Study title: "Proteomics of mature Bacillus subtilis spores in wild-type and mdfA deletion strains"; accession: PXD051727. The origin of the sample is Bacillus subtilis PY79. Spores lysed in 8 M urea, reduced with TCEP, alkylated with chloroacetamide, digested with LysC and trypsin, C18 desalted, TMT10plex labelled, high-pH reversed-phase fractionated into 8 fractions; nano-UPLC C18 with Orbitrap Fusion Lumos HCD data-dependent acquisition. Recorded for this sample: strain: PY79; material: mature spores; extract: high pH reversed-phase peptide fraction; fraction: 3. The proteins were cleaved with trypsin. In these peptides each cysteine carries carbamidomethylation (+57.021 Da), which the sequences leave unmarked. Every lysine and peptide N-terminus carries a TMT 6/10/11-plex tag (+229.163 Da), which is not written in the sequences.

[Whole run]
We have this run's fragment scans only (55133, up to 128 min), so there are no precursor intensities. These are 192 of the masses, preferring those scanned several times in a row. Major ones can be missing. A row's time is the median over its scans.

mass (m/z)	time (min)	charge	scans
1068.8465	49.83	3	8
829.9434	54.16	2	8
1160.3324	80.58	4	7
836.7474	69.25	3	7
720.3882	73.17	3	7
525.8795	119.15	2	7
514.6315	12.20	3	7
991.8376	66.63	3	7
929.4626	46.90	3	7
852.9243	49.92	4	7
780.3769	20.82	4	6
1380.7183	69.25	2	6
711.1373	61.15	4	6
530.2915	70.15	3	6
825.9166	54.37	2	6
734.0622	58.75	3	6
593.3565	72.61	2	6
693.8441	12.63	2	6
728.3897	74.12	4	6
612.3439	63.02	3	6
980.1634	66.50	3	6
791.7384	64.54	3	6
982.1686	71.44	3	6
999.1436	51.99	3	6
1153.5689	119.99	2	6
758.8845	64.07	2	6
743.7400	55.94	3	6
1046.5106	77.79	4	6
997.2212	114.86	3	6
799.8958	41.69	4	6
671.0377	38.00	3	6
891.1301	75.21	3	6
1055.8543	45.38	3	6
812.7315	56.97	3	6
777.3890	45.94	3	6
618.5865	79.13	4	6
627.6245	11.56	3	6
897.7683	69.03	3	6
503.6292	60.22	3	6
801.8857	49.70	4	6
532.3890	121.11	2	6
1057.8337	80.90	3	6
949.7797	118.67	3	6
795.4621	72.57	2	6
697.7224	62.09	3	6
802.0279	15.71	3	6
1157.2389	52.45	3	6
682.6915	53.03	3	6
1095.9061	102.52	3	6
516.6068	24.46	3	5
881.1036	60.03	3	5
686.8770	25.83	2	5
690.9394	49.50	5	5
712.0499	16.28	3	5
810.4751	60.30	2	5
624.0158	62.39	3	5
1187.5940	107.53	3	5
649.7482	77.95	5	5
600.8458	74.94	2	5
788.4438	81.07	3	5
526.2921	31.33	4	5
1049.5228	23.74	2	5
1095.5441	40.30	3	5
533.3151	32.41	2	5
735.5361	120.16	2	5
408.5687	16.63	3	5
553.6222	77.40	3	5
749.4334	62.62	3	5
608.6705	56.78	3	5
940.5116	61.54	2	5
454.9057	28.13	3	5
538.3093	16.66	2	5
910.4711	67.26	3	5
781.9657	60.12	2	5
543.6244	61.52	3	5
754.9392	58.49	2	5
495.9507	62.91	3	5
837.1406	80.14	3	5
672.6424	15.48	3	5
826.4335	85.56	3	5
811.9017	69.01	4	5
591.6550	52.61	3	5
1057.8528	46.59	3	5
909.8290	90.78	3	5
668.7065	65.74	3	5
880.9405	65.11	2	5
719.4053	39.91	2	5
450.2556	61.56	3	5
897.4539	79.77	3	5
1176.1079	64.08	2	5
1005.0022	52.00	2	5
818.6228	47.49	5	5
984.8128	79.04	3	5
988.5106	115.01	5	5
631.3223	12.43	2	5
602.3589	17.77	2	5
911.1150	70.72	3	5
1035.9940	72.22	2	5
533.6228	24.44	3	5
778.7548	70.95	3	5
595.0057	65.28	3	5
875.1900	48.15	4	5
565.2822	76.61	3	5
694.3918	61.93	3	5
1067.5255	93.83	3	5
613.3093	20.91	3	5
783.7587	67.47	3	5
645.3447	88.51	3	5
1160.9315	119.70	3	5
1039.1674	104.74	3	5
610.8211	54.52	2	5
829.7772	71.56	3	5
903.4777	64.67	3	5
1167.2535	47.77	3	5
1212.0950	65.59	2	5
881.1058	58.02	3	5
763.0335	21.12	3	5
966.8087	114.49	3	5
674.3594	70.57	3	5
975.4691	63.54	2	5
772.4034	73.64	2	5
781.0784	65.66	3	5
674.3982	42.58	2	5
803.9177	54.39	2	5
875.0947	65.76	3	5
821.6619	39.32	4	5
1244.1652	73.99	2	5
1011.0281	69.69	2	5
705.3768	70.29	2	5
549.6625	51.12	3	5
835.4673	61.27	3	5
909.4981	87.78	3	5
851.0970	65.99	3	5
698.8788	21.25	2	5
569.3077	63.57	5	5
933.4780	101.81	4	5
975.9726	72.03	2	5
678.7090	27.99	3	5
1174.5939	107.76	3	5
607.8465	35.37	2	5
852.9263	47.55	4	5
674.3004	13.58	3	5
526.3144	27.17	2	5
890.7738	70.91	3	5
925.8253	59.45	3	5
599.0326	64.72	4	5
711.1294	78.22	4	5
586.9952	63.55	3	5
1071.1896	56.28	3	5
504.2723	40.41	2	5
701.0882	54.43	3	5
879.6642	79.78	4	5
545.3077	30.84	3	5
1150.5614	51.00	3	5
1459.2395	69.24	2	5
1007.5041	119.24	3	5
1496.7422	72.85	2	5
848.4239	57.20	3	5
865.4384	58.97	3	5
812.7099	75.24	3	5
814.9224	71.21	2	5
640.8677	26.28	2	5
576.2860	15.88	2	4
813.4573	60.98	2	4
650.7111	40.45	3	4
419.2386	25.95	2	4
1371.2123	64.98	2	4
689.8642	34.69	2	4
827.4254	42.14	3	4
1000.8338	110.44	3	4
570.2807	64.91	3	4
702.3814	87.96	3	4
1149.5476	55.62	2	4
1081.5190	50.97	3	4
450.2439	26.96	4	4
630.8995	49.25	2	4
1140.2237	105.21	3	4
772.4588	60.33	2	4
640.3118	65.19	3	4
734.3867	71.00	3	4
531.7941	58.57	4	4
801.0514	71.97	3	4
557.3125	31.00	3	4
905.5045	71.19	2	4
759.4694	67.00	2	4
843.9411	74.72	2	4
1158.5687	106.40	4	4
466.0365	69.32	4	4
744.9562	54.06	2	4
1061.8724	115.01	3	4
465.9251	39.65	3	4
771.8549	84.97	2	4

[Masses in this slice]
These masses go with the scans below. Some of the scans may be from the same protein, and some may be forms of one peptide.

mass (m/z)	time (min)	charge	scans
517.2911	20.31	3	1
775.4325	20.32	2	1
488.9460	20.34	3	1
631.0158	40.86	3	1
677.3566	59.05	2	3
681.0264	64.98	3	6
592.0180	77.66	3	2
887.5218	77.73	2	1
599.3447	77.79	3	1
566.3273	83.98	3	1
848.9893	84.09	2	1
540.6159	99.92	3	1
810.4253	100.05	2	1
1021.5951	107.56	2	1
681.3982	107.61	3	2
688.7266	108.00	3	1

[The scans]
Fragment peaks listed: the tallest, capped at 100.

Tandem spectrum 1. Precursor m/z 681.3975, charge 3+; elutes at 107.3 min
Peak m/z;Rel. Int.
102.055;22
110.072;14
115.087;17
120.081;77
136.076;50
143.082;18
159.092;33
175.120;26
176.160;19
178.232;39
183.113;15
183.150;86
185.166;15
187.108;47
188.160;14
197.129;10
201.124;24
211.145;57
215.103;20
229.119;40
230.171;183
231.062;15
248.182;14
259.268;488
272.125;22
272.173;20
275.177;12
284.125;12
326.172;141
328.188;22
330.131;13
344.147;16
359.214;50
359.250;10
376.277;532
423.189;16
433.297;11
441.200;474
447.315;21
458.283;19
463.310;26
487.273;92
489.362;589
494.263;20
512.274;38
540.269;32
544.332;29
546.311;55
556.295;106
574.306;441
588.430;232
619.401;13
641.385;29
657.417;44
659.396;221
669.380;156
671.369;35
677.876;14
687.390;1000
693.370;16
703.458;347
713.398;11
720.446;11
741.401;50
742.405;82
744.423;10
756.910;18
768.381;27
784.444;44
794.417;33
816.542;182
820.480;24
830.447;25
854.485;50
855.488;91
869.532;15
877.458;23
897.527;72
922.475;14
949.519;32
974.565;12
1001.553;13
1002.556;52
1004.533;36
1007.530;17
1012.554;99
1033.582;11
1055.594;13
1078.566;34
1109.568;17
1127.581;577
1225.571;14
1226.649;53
Interpreted peaks:
- Imm-E, 102.055
- internal-SL-H2O, 183.113
- internal-LP-CO, 183.150
- internal-DV-CO, 187.108
- internal-SL, 201.124
- internal-LP, 211.145
- internal-DV, 215.103
- internal-LD, 229.119
- tag ion, 230.171
- internal-DD, 231.062
- internal-PLD, 326.172
- internal-DVL, 328.188
- internal-DDV, 330.131
- internal-LDD, 344.147
- b1, 359.214
- y1-NH3, 359.250
- y1, 376.277
- internal-PLDD, 441.200
- b2, 487.273
- y2, 489.362
- internal-PLDDV, 540.269
- a3, 546.311
- b3-H2O, 556.295
- b3, 574.306
- y3, 588.430
- a4, 659.396
- b4-H2O, 669.380
- b4, 687.390
- y4, 703.458
- b5, 784.444
- y5, 816.542
- a6, 869.532
- b6, 897.527
- b7, 1012.554
- b8-H2O, 1109.568
- b8, 1127.581
- b9, 1226.649
Interpretation: EQSLPLDDVLDVLK [99%]
Protein: Histidine biosynthesis bifunctional protein HisIE (hisI, O34912)

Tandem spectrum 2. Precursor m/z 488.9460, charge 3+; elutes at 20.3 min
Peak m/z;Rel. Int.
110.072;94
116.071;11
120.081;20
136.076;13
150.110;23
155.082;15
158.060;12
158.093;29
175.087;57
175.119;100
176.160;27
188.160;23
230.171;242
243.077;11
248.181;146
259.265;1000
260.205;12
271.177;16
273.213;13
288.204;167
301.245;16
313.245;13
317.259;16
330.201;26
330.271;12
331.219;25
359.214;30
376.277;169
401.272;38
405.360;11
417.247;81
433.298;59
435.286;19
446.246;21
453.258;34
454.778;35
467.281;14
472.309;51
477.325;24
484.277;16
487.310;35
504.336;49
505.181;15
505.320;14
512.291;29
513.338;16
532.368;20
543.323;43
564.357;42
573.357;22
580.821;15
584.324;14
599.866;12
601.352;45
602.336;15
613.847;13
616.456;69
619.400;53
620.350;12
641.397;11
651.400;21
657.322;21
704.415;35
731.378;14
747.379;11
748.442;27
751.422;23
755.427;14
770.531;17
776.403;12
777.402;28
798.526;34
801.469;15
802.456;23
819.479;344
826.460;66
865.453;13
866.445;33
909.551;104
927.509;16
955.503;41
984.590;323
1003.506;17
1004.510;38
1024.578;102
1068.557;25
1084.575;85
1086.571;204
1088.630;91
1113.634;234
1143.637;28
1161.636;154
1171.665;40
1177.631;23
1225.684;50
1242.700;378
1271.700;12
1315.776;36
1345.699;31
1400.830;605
Interpreted peaks:
- y1-NH3, 158.093
- y1, 175.119
- tag ion, 230.171
- y2-NH3, 271.177
- y2, 288.204
- y3, 417.247
- b4^2, 467.281
- b3-CH4SO, 798.526
- b5-CH4SO, 984.590
- y7, 1088.630
- b6-CH4SO, 1113.634
- b6, 1177.631
Interpretation: M[Oxidation]KQADELR [90%]
Protein: Histidine biosynthesis bifunctional protein HisIE (hisI, O34912)

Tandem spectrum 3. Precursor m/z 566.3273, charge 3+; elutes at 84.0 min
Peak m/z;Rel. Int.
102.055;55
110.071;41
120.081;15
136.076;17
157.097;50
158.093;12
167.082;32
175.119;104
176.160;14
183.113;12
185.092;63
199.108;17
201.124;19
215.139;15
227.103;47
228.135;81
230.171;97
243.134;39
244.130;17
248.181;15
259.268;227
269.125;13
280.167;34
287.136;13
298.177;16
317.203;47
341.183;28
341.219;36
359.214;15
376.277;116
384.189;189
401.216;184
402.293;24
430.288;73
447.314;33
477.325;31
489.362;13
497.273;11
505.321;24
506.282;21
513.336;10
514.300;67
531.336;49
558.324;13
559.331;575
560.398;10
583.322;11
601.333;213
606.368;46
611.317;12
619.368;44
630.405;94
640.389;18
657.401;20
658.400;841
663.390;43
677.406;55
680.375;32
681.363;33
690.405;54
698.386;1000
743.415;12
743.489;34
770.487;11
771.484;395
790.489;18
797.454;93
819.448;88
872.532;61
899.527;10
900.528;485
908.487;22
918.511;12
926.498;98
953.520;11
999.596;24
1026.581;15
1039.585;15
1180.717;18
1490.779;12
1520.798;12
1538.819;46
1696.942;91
Interpreted peaks:
- Imm-E, 102.055
- internal-PS-CO, 157.097
- y1-NH3, 158.093
- internal-PS-H2O, 167.082
- y1, 175.119
- internal-SI-H2O, 183.113
- internal-PS, 185.092
- internal-PE-CO, 199.108
- internal-SI, 201.124
- internal-IE-CO, 215.139
- internal-PE, 227.103
- tag ion, 230.171
- internal-IE, 243.134
- internal-PSI-H2O, 280.167
- y2-NH3, 287.136
- internal-PSI, 298.177
- b1, 317.203
- y6-NH3^2, 341.183
- y3-NH3, 384.189
- y3, 401.216
- a2, 402.293
- b2, 430.288
- y4-NH3, 497.273
- y4, 514.300
- a3, 531.336
- b3, 559.331
- y5-H2O, 583.322
- y5, 601.333
- a4, 630.405
- b4-H2O, 640.389
- b4, 658.400
- y6-H2O, 680.375
- y6-NH3, 681.363
- y6, 698.386
- a5, 743.489
- b5, 771.484
- y7, 797.454
- a6, 872.532
- b6, 900.528
- y8-H2O, 908.487
- y8, 926.498
- b7, 999.596
- y9, 1039.585
Interpretation: SIEVIEVPSIPER [99%]
Protein: Mannose-6-phosphate isomerase ManA (manA, O31646)

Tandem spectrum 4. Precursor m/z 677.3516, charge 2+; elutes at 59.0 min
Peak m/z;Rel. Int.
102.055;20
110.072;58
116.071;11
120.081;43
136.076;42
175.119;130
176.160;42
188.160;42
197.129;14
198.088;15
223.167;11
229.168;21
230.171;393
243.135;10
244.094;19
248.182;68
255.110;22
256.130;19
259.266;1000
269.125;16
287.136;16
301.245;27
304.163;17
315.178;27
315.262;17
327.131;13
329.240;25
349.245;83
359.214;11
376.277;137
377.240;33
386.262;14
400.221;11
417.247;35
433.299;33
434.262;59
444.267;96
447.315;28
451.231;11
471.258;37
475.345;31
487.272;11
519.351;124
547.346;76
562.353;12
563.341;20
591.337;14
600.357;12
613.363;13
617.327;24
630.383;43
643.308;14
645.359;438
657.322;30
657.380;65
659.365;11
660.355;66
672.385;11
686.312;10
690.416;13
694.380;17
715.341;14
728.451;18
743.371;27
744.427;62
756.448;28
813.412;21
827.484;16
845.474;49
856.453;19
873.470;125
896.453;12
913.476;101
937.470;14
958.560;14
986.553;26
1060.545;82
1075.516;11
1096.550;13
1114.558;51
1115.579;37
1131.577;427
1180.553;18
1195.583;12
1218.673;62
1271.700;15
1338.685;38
Interpreted peaks:
- Imm-E, 102.055
- Imm-F, 120.081
- y1, 175.119
- tag ion, 230.171
- y2-NH3, 287.136
- y2, 304.163
- a1, 349.245
- b1, 377.240
- y3-NH3, 400.221
- y3, 417.247
- b2, 434.262
- a3, 519.351
- b3, 547.346
- b4-CH4SO, 630.383
- y5-NH3, 643.308
- p-CH4SO^2, 645.359
- b4, 694.380
- y6-CH4SO, 743.371
- b5-CH4SO, 744.427
- y7-CH4SO, 856.453
- b6-CH4SO, 873.470
- y8-CH4SO, 913.476
- b6, 937.470
- b7-CH4SO, 986.553
Interpretation: FGIM[Oxidation]NELER [90%]
Protein: Histidine biosynthesis bifunctional protein HisIE (hisI, O34912)

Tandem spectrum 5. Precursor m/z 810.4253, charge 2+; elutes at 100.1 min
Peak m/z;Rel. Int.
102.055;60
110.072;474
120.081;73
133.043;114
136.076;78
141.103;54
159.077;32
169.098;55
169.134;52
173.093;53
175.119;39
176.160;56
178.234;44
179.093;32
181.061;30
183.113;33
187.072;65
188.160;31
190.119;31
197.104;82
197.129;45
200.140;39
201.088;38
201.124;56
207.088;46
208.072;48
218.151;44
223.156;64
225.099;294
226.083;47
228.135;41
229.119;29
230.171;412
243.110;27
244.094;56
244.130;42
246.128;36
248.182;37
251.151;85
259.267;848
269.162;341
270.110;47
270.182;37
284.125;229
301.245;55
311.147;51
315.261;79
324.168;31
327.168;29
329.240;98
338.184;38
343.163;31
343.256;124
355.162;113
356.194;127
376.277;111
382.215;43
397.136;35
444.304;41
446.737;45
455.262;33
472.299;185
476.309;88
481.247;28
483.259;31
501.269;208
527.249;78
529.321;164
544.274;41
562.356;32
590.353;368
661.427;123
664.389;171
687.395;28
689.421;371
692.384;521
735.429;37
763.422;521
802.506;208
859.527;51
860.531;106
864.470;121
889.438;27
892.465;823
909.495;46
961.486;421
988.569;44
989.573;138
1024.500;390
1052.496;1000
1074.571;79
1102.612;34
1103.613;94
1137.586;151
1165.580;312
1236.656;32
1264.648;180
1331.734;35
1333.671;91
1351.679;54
Interpreted peaks:
- Imm-E, 102.055
- Imm-H, 110.072
- Imm-C(cam), 133.043
- Imm-Y, 136.076
- tag ion, 230.171
- y2-H2O, 251.151
- y2, 269.162
- a1, 315.261
- internal-VSH, 324.168
- y3-H2O, 338.184
- b1, 343.256
- y3, 356.194
- a2, 444.304
- y4, 455.262
- b2, 472.299
- b3, 529.321
- a4, 664.389
- b4, 692.384
- a5, 735.429
- b5, 763.422
- a6, 864.470
- b6, 892.465
- a7, 1024.500
- b7, 1052.496
- a8, 1137.586
- b8, 1165.580
- a9, 1236.656
- b9, 1264.648
- b10-H2O, 1333.671
- b10, 1351.679
Interpretation: LEGYAECIVSHL [90%]
Protein: Mannose-6-phosphate isomerase ManA (manA, O31646)

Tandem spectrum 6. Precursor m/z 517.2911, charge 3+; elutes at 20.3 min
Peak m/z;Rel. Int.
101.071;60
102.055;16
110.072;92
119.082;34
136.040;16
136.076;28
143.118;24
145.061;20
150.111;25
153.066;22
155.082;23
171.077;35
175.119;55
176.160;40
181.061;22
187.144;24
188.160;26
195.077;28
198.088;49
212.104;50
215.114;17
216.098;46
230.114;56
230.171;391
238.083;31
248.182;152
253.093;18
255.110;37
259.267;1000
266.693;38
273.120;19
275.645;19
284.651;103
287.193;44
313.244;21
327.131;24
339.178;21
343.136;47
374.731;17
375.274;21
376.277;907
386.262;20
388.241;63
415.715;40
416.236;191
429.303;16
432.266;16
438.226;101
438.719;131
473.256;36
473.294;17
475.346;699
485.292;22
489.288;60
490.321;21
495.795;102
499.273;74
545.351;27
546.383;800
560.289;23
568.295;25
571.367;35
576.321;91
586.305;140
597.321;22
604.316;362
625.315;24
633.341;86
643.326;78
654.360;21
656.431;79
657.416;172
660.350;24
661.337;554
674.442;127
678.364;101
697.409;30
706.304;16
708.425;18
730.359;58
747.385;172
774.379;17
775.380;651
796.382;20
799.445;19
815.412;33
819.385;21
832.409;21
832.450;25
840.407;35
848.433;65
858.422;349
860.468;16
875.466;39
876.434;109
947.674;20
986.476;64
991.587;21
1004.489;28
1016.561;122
Interpreted peaks:
- Imm-Q, 101.071
- Imm-E, 102.055
- internal-SG, 145.061
- internal-NT-H2O, 198.088
- internal-TQ-H2O, 212.104
- internal-NT, 216.098
- internal-TQ, 230.114
- tag ion, 230.171
- internal-GNT-H2O, 255.110
- internal-GNT, 273.120
- b1, 287.193
- y1, 376.277
- b2, 416.236
- y2, 475.346
- a3, 489.288
- b3-H2O, 499.273
- y3, 546.383
- a4, 576.321
- b4-H2O, 586.305
- b4, 604.316
- a5, 633.341
- b5-H2O, 643.326
- y4-H2O, 656.431
- y4-NH3, 657.416
- b5, 661.337
- y4, 674.442
- a6, 747.385
- b6, 775.380
- a7, 848.433
- b7-H2O, 858.422
- b7, 876.434
- b8-H2O, 986.476
- b8, 1004.489
- y8-NH3, 1016.561
Interpretation: GETSGNTQAVK [99%]
Protein: Histidine biosynthesis bifunctional protein HisIE (hisI, O34912)

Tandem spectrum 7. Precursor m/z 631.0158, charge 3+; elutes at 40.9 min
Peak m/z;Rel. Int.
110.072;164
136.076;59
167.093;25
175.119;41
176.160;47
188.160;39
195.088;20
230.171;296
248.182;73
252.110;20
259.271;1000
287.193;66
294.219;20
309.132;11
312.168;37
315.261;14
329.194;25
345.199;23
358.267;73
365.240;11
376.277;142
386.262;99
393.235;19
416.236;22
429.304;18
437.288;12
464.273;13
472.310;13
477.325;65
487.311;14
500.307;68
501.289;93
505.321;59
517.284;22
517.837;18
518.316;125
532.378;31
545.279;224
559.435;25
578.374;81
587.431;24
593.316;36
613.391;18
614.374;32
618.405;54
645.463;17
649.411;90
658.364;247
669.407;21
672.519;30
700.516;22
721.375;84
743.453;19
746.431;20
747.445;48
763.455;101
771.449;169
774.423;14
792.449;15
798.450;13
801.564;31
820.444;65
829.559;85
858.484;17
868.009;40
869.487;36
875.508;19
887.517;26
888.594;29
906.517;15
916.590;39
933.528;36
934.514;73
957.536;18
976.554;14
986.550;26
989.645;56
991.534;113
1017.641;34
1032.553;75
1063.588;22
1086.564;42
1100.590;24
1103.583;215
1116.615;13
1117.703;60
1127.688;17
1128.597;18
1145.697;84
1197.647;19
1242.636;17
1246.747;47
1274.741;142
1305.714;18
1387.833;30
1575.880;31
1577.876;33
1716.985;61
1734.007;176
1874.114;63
Interpreted peaks:
- Imm-H, 110.072
- Imm-Y, 136.076
- tag ion, 230.171
- internal-GHN, 309.132
- b1, 345.199
- y1-H2O, 358.267
- y1, 376.277
- b2, 416.236
- y2, 477.325
- a3, 517.284
- b3, 545.279
- y3, 578.374
- y4, 649.411
- b4, 658.364
- a5, 743.453
- y5-NH3, 746.431
- y5, 763.455
- b5, 771.449
- a6, 906.517
- b6, 934.514
- y7, 957.536
- b7, 991.534
- y8-NH3, 1103.583
- b8, 1128.597
- b9, 1242.636
Interpretation: DAEIIYGHNATTK [99%]
Protein: Mannose-6-phosphate isomerase ManA (manA, O31646)
Probable second peptide in the scan: KIESTQELEK, 3+, precursor 631.38. Ions: y2 505.321, y3 618.405, b2 700.516, y4 747.445, b3 829.559, y5 875.508, b4 916.590, y6 976.554, b5 1017.641, y7 1063.588, b6 1145.697, b7 1274.741, y9 1305.714, b8 1387.833

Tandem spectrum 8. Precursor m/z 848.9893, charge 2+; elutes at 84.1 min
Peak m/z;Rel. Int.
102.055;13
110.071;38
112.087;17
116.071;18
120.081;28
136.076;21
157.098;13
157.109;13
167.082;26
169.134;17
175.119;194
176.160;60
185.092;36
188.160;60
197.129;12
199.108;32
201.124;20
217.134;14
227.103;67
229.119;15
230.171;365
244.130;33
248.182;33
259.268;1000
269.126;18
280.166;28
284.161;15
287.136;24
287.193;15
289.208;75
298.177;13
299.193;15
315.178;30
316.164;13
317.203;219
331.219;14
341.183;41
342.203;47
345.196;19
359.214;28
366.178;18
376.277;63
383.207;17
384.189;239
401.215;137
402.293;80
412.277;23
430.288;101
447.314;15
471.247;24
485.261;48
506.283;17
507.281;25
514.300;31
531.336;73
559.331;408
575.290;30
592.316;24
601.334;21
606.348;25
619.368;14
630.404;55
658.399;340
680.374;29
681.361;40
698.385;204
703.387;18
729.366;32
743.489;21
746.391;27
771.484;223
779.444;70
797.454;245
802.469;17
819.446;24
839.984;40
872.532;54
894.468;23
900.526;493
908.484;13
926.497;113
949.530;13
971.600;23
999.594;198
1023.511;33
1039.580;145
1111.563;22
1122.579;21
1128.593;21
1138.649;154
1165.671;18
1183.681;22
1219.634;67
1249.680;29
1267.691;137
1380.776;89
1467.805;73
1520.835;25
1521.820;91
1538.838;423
Same neutral mass as scan 3, in a different charge state and at about the same time. Recurring here: that scan's y1, y3, y4, y5, y6, y7, y8 and y9.
Interpreted peaks:
- Imm-E, 102.055
- Imm-R-NH3, 112.087
- internal-PS-CO, 157.098
- y1-H2O, 157.109
- internal-PS-H2O, 167.082
- internal-VP-CO, 169.134
- y1, 175.119
- internal-PS, 185.092
- internal-VP, 197.129
- internal-PE-CO, 199.108
- internal-SI, 201.124
- internal-PE, 227.103
- internal-EV, 229.119
- tag ion, 230.171
- internal-PSI-H2O, 280.166
- internal-VPS, 284.161
- y2-NH3, 287.136
- a1, 289.208
- internal-PSI, 298.177
- b1, 317.203
- y6-NH3^2, 341.183
- internal-IEV, 342.203
- y3-H2O, 383.207
- y3-NH3, 384.189
- y3, 401.215
- a2, 402.293
- b2-H2O, 412.277
- b2, 430.288
- internal-EVIE, 471.247
- y4, 514.300
- a3, 531.336
- b3, 559.331
- y5, 601.334
- a4, 630.404
- b4, 658.399
- y6-H2O, 680.374
- y6-NH3, 681.361
- y6, 698.385
- a5, 743.489
- b5, 771.484
- y7-H2O, 779.444
- y7, 797.454
- p-H2O^2, 839.984
- a6, 872.532
- b6, 900.526
- y8-H2O, 908.484
- y8, 926.497
- a7, 971.600
- b7, 999.594
- y9, 1039.580
- y10, 1138.649
- b9-H2O, 1165.671
- b9, 1183.681
- y11-H2O, 1249.680
- y11, 1267.691
- y12, 1380.776
Interpretation: SIEVIEVPSIPER [99%]
Protein: Mannose-6-phosphate isomerase ManA (manA, O31646)

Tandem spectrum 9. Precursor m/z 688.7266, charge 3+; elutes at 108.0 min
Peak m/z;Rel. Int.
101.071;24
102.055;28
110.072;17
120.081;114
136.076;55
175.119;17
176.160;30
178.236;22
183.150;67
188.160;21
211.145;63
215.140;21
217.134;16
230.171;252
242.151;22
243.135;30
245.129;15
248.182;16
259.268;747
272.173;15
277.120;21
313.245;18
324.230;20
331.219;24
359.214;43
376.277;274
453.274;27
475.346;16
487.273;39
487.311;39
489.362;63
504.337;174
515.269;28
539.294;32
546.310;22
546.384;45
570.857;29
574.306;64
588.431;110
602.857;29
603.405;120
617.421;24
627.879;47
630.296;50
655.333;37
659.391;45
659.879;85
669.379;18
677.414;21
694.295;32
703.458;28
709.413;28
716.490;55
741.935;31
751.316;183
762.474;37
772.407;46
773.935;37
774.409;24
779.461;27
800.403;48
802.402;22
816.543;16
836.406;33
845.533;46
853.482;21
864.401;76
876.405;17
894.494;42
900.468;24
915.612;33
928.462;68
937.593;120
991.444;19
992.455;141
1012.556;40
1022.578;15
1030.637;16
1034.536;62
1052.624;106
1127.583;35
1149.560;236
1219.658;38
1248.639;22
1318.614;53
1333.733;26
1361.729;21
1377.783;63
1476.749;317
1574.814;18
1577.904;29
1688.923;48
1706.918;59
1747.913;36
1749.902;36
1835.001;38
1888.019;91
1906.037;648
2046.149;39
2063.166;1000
Compared with scan 1, the neutral mass is about 21.99 Da heavier. Shared peaks include that scan's b2, b3, b7, y1, y2, y3, y4 and y5. Moved by the same mass: that scan's b8 to 1149.560, b9 to 1248.639.
Interpreted peaks:
- Imm-Q, 101.071
- Imm-E, 102.055
- tag ion, 230.171
- internal-LPL, 324.230
- a1, 331.219
- b1, 359.214
- y1, 376.277
- b2, 487.273
- y2, 489.362
- a3, 546.310
- b3, 574.306
- y3, 588.431
- b4-H2O, 669.379
- y4, 703.458
- y5, 816.543
- y13^2, 853.482
- y6, 915.612
- b7, 1012.556
- y7, 1052.624
- b8, 1149.560
- b9, 1248.639
- a10, 1333.733
- b10, 1361.729
- y10, 1377.783
- b11, 1476.749
- y12, 1577.904
Interpretation: EQSLPLDDVLDVLK and a sodium ion in place of a proton (+21.982 Da), position not fixed by the fragments [90%]
Protein: Histidine biosynthesis bifunctional protein HisIE (hisI, O34912)

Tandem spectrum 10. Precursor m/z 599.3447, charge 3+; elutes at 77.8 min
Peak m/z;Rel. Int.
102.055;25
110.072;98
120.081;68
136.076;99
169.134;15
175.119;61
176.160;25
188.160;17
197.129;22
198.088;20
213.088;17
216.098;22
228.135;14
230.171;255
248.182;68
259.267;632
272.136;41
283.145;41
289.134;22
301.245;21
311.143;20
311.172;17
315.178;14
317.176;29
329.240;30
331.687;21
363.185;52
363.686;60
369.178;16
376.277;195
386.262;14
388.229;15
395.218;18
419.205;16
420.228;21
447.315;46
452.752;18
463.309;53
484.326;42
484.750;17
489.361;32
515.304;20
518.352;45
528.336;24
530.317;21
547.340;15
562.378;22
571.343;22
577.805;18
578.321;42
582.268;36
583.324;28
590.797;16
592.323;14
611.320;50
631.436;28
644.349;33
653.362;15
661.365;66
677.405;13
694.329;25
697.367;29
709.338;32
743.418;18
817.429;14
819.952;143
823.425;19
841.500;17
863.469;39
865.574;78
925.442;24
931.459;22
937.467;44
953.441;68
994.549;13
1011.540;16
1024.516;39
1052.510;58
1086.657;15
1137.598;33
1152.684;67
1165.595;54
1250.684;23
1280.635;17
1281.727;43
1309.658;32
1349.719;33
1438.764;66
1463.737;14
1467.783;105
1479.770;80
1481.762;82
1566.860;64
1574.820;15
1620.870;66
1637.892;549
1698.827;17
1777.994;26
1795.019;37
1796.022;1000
Interpreted peaks:
- Imm-E, 102.055
- tag ion, 230.171
- a1, 301.245
- b1, 329.240
- y1, 376.277
- b2, 386.262
- y2, 447.315
- b3, 515.304
- y3, 518.352
- y4, 631.436
- b4, 644.349
- a7, 925.442
- b7, 953.441
- a8, 1024.516
- b8, 1052.510
- a9, 1137.598
- y9, 1152.684
- b9, 1165.595
- y10, 1281.727
- b11, 1349.719
- y12, 1467.783
- p, 1796.022
Interpretation: VGEEASEVIIAAK plus a sodium ion in place of a proton (+21.982 Da), site not determined [40%]
Protein: Histidine biosynthesis bifunctional protein HisIE (hisI, O34912), if the peptide is right

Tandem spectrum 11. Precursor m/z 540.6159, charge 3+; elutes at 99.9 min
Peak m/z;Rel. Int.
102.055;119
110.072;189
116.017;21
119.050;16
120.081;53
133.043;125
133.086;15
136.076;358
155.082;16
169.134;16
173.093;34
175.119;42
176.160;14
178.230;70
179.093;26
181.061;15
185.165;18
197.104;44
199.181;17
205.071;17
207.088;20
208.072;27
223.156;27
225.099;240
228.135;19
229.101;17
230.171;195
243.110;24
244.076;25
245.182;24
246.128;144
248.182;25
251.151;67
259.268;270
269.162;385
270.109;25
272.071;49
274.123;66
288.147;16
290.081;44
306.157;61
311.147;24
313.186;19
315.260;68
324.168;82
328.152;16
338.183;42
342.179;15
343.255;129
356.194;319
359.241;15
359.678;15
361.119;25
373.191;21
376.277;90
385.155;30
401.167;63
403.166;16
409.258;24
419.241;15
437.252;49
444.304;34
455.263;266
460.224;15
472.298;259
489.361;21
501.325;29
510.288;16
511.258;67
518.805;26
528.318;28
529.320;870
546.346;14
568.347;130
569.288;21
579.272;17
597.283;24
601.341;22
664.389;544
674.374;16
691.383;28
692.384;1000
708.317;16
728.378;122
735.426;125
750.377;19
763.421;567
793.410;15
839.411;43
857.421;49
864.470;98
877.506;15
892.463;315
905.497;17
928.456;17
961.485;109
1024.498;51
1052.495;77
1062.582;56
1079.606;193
Same neutral mass as scan 5, in a different charge state and at about the same time. Shared peaks include that scan's b3, b4, b5, b6, b7, y2, y3 and y4.
Interpreted peaks:
- Imm-E, 102.055
- Imm-H, 110.072
- Imm-C(cam), 133.043
- Imm-Y, 136.076
- internal-SH-CO, 197.104
- internal-SH-H2O, 207.088
- internal-SH, 225.099
- y4^2, 228.135
- tag ion, 230.171
- internal-CI-CO, 246.128
- y2-H2O, 251.151
- y2, 269.162
- internal-EC-H2O, 272.071
- internal-CI, 274.123
- internal-EC, 290.081
- internal-VSH-H2O, 306.157
- a1, 315.260
- internal-VSH, 324.168
- y3-H2O, 338.183
- b1, 343.255
- y3, 356.194
- internal-AEC, 361.119
- internal-CIV, 373.191
- internal-ECI-H2O, 385.155
- internal-ECI, 403.166
- y4-H2O, 437.252
- a2, 444.304
- y4, 455.263
- internal-CIVS, 460.224
- b2, 472.298
- a3, 501.325
- b3, 529.320
- y5, 568.347
- a4, 664.389
- b4-H2O, 674.374
- b4, 692.384
- y6, 728.378
- a5, 735.426
- b5, 763.421
- y7-H2O, 839.411
- y7, 857.421
- a6, 864.470
- b6, 892.463
- y8, 928.456
- a7, 1024.498
- b7, 1052.495
Interpretation: LEGYAECIVSHL [99%]
Protein: Mannose-6-phosphate isomerase ManA (manA, O31646)

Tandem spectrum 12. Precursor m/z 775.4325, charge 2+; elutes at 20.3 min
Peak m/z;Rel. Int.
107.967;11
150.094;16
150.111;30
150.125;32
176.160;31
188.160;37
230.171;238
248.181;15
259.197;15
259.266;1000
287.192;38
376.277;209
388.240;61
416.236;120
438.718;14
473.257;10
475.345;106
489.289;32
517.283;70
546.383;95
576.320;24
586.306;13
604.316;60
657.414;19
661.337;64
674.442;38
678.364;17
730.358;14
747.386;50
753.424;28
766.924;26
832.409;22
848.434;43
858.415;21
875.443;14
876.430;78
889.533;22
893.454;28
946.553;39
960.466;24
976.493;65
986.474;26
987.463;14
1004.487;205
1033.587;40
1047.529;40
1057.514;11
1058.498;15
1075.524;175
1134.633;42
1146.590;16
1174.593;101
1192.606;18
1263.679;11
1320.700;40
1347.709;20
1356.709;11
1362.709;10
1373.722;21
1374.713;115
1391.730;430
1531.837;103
Same neutral mass as scan 6, in a different charge state and at about the same time. Recurring here: that scan's b4, b5, b7, b8, y1, y2, y3 and y4.
Interpreted peaks:
- tag ion, 230.171
- a1, 259.197
- b1, 287.192
- y1, 376.277
- b2, 416.236
- y2, 475.345
- a3, 489.289
- b3, 517.283
- y3, 546.383
- a4, 576.320
- b4-H2O, 586.306
- b4, 604.316
- y4-NH3, 657.414
- b5, 661.337
- y4, 674.442
- p-NH3^2, 766.924
- a7, 848.434
- b7-H2O, 858.415
- b7, 876.430
- y6, 889.533
- y7, 946.553
- a8, 976.493
- b8-H2O, 986.474
- b8-NH3, 987.463
- b8, 1004.487
- y8, 1033.587
- a9, 1047.529
- b9-H2O, 1057.514
- b9-NH3, 1058.498
- b9, 1075.524
- y9, 1134.633
- b10, 1174.593
- y10, 1263.679
Interpretation: GETSGNTQAVK [99%]
Protein: Histidine biosynthesis bifunctional protein HisIE (hisI, O34912)

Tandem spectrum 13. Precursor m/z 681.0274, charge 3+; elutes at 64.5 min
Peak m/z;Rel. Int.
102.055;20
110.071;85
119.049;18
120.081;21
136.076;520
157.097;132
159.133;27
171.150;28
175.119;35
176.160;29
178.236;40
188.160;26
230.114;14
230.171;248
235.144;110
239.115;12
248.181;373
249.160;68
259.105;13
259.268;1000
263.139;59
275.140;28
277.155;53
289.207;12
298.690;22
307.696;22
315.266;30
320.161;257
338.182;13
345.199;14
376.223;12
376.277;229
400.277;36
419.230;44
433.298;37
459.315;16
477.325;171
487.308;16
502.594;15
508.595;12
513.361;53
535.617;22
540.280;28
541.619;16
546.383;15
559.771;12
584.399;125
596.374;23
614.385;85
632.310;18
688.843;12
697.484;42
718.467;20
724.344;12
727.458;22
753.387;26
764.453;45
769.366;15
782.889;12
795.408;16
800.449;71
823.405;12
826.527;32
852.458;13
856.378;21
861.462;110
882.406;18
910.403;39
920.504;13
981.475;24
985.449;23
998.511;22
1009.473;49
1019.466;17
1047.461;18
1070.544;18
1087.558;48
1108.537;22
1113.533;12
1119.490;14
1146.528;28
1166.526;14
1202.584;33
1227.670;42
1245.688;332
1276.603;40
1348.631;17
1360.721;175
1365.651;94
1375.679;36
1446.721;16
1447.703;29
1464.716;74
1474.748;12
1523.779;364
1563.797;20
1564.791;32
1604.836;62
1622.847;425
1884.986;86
Interpreted peaks:
- Imm-E, 102.055
- Imm-Y, 136.076
- y1, 175.119
- tag ion, 230.171
- y2, 338.182
- b2, 400.277
- b3, 513.361
- y4, 540.280
- b4, 584.399
- b5, 697.484
- b6, 826.527
- y7, 856.378
Interpretation: GILALETQQNSDTTYR via the M+2 peak [80%]
Protein: Mannose-6-phosphate isomerase ManA (manA, O31646), if the peptide is right

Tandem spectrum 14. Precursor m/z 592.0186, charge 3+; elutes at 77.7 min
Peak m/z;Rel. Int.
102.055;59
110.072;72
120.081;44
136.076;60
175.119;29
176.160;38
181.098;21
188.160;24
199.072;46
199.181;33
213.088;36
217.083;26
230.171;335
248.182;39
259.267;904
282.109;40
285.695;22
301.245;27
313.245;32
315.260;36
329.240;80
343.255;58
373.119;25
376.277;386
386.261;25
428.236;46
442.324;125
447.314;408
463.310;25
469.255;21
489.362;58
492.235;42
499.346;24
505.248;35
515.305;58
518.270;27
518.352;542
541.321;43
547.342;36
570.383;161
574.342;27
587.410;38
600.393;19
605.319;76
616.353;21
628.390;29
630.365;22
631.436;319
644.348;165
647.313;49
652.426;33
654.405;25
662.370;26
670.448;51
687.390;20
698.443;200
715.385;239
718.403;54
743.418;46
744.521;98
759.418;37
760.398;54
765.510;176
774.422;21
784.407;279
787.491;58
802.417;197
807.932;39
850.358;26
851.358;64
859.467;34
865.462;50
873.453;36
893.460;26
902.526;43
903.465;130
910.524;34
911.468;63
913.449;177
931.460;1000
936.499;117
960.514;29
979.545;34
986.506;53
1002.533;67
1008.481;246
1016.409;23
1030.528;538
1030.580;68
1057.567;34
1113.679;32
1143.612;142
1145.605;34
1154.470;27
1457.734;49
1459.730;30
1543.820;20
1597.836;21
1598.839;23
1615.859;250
Interpreted peaks:
- Imm-E, 102.055
- internal-SE-H2O, 199.072
- internal-SE, 217.083
- tag ion, 230.171
- a1, 301.245
- b1, 329.240
- y1, 376.277
- b2, 386.261
- y2, 447.314
- b3, 515.305
- y3, 518.352
- a4, 616.353
- y4, 631.436
- b4, 644.348
- a5, 687.390
- b5, 715.385
- y5, 744.521
- a6, 774.422
- b6-H2O, 784.407
- b6, 802.417
- a7, 903.465
- b7-H2O, 913.449
- b7, 931.460
- a8, 1002.533
- b8, 1030.528
- y9-NH3, 1113.679
- b9, 1143.612
Interpretation: VGEEASEVIIAAK [99%]
Protein: Histidine biosynthesis bifunctional protein HisIE (hisI, O34912)

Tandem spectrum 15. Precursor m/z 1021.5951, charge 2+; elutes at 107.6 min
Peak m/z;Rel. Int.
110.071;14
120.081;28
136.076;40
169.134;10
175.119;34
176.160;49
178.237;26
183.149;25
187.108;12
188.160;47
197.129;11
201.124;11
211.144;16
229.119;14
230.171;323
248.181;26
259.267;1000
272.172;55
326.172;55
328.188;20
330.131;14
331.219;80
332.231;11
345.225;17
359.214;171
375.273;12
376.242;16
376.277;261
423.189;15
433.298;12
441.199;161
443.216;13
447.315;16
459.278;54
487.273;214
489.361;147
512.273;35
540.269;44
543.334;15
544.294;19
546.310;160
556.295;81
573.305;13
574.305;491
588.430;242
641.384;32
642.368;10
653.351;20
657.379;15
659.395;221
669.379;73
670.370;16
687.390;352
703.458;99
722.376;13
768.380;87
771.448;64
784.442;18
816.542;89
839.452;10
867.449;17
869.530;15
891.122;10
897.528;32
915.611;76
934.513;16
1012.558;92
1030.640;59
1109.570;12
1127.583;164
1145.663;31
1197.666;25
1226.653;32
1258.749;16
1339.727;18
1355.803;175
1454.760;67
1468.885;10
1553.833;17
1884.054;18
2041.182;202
Same neutral mass as scan 1, at another charge and at about the same time. The peaks in common include that scan's b7, b8, b9, y1, y2, y3, y4 and y5.
Interpreted peaks:
- internal-LP-CO, 183.149
- internal-SL, 201.124
- internal-LP, 211.144
- internal-LD, 229.119
- tag ion, 230.171
- internal-PLD, 326.172
- internal-DVL, 328.188
- internal-DDV, 330.131
- a1, 331.219
- b1, 359.214
- y1, 376.277
- internal-PLDD, 441.199
- internal-LDDV, 443.216
- a2, 459.278
- b2, 487.273
- y2, 489.361
- internal-PLDDV, 540.269
- a3, 546.310
- b3-H2O, 556.295
- b3, 574.305
- y3, 588.430
- internal-PLDDVL, 653.351
- a4, 659.395
- b4-H2O, 669.379
- b4-NH3, 670.370
- b4, 687.390
- y4, 703.458
- b5, 784.442
- y5, 816.542
- a6, 869.530
- b6, 897.528
- y6, 915.611
- b7, 1012.558
- y7, 1030.640
- b8-H2O, 1109.570
- b8, 1127.583
- y8, 1145.663
- b9, 1226.653
- y9, 1258.749
- b10, 1339.727
- y10, 1355.803
- b11, 1454.760
- y11, 1468.885
- b12, 1553.833
Interpretation: EQSLPLDDVLDVLK [99%]
Protein: Histidine biosynthesis bifunctional protein HisIE (hisI, O34912)

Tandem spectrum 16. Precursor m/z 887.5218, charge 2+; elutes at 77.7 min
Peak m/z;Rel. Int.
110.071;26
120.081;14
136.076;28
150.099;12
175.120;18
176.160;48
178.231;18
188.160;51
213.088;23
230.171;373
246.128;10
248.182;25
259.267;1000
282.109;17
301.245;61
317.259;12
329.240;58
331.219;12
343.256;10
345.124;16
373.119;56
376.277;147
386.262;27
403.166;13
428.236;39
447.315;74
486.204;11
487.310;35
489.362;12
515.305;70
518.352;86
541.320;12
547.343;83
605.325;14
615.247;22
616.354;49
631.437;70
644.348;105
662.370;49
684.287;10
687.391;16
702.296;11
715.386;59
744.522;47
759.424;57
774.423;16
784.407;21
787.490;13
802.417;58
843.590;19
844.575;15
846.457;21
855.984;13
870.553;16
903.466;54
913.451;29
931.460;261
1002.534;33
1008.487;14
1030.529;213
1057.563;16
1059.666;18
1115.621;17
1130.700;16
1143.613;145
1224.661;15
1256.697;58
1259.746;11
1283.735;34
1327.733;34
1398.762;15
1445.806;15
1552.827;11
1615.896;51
The same neutral mass as scan 14, at another charge and at about the same time. Recurring here: that scan's b7, b8, b9, y1, y2, y3, y4 and y5.
Interpreted peaks:
- tag ion, 230.171
- a1, 301.245
- b1, 329.240
- y1, 376.277
- b2, 386.262
- y2, 447.315
- a3, 487.310
- b3, 515.305
- y3, 518.352
- a4, 616.354
- y4, 631.437
- b4, 644.348
- a5, 687.391
- b5, 715.386
- y5, 744.522
- a6, 774.423
- b6-H2O, 784.407
- b6, 802.417
- y6, 843.590
- a7, 903.466
- b7-H2O, 913.451
- b7, 931.460
- a8, 1002.534
- b8, 1030.529
- y8, 1059.666
- a9, 1115.621
- y9, 1130.700
- b9, 1143.613
- b10, 1256.697
- y10, 1259.746
- b11, 1327.733
- b12, 1398.762
- y12, 1445.806
Interpretation: VGEEASEVIIAAK [99%]
Protein: Histidine biosynthesis bifunctional protein HisIE (hisI, O34912)

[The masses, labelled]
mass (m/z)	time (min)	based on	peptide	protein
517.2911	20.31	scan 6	GETSGNTQAVK	hisI
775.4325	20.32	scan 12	GETSGNTQAVK	hisI
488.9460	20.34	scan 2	M[Oxidation]KQADELR	hisI
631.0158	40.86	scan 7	DAEIIYGHNATTK	manA
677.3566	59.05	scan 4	FGIM[Oxidation]NELER	hisI
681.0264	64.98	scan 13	GILALETQQNSDTTYR via the M+2 peak (uncertain)	manA, if the peptide is right
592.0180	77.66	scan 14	VGEEASEVIIAAK	hisI
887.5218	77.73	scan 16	VGEEASEVIIAAK	hisI
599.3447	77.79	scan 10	VGEEASEVIIAAK + a sodium ion in place of a proton (+21.982 Da) (site open) (only a guess)	hisI, if the peptide is right
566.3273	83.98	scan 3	SIEVIEVPSIPER	manA
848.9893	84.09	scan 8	SIEVIEVPSIPER	manA
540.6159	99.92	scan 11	LEGYAECIVSHL	manA
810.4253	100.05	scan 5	LEGYAECIVSHL	manA
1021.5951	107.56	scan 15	EQSLPLDDVLDVLK	hisI
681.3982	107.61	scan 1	EQSLPLDDVLDVLK	hisI
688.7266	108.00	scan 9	EQSLPLDDVLDVLK with a sodium ion in place of a proton (+21.982 Da) (unlocalised)	hisI

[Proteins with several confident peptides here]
- Scans 1, 2, 4, 6, 9, 12, 14, 15 and 16: 5 peptides of Histidine biosynthesis bifunctional protein HisIE (hisI, O34912). These scans cover residues 1-8, 61-71, 114-122, 152-164 and 188-201 of its 209 residues. Scan 10 may belong here too.
- Scans 3, 5, 7, 8 and 11: 3 peptides of Mannose-6-phosphate isomerase ManA (manA, O31646). These scans cover residues 125-137, 213-225 and 304-315 of its 315 residues. Scan 13 may belong here too.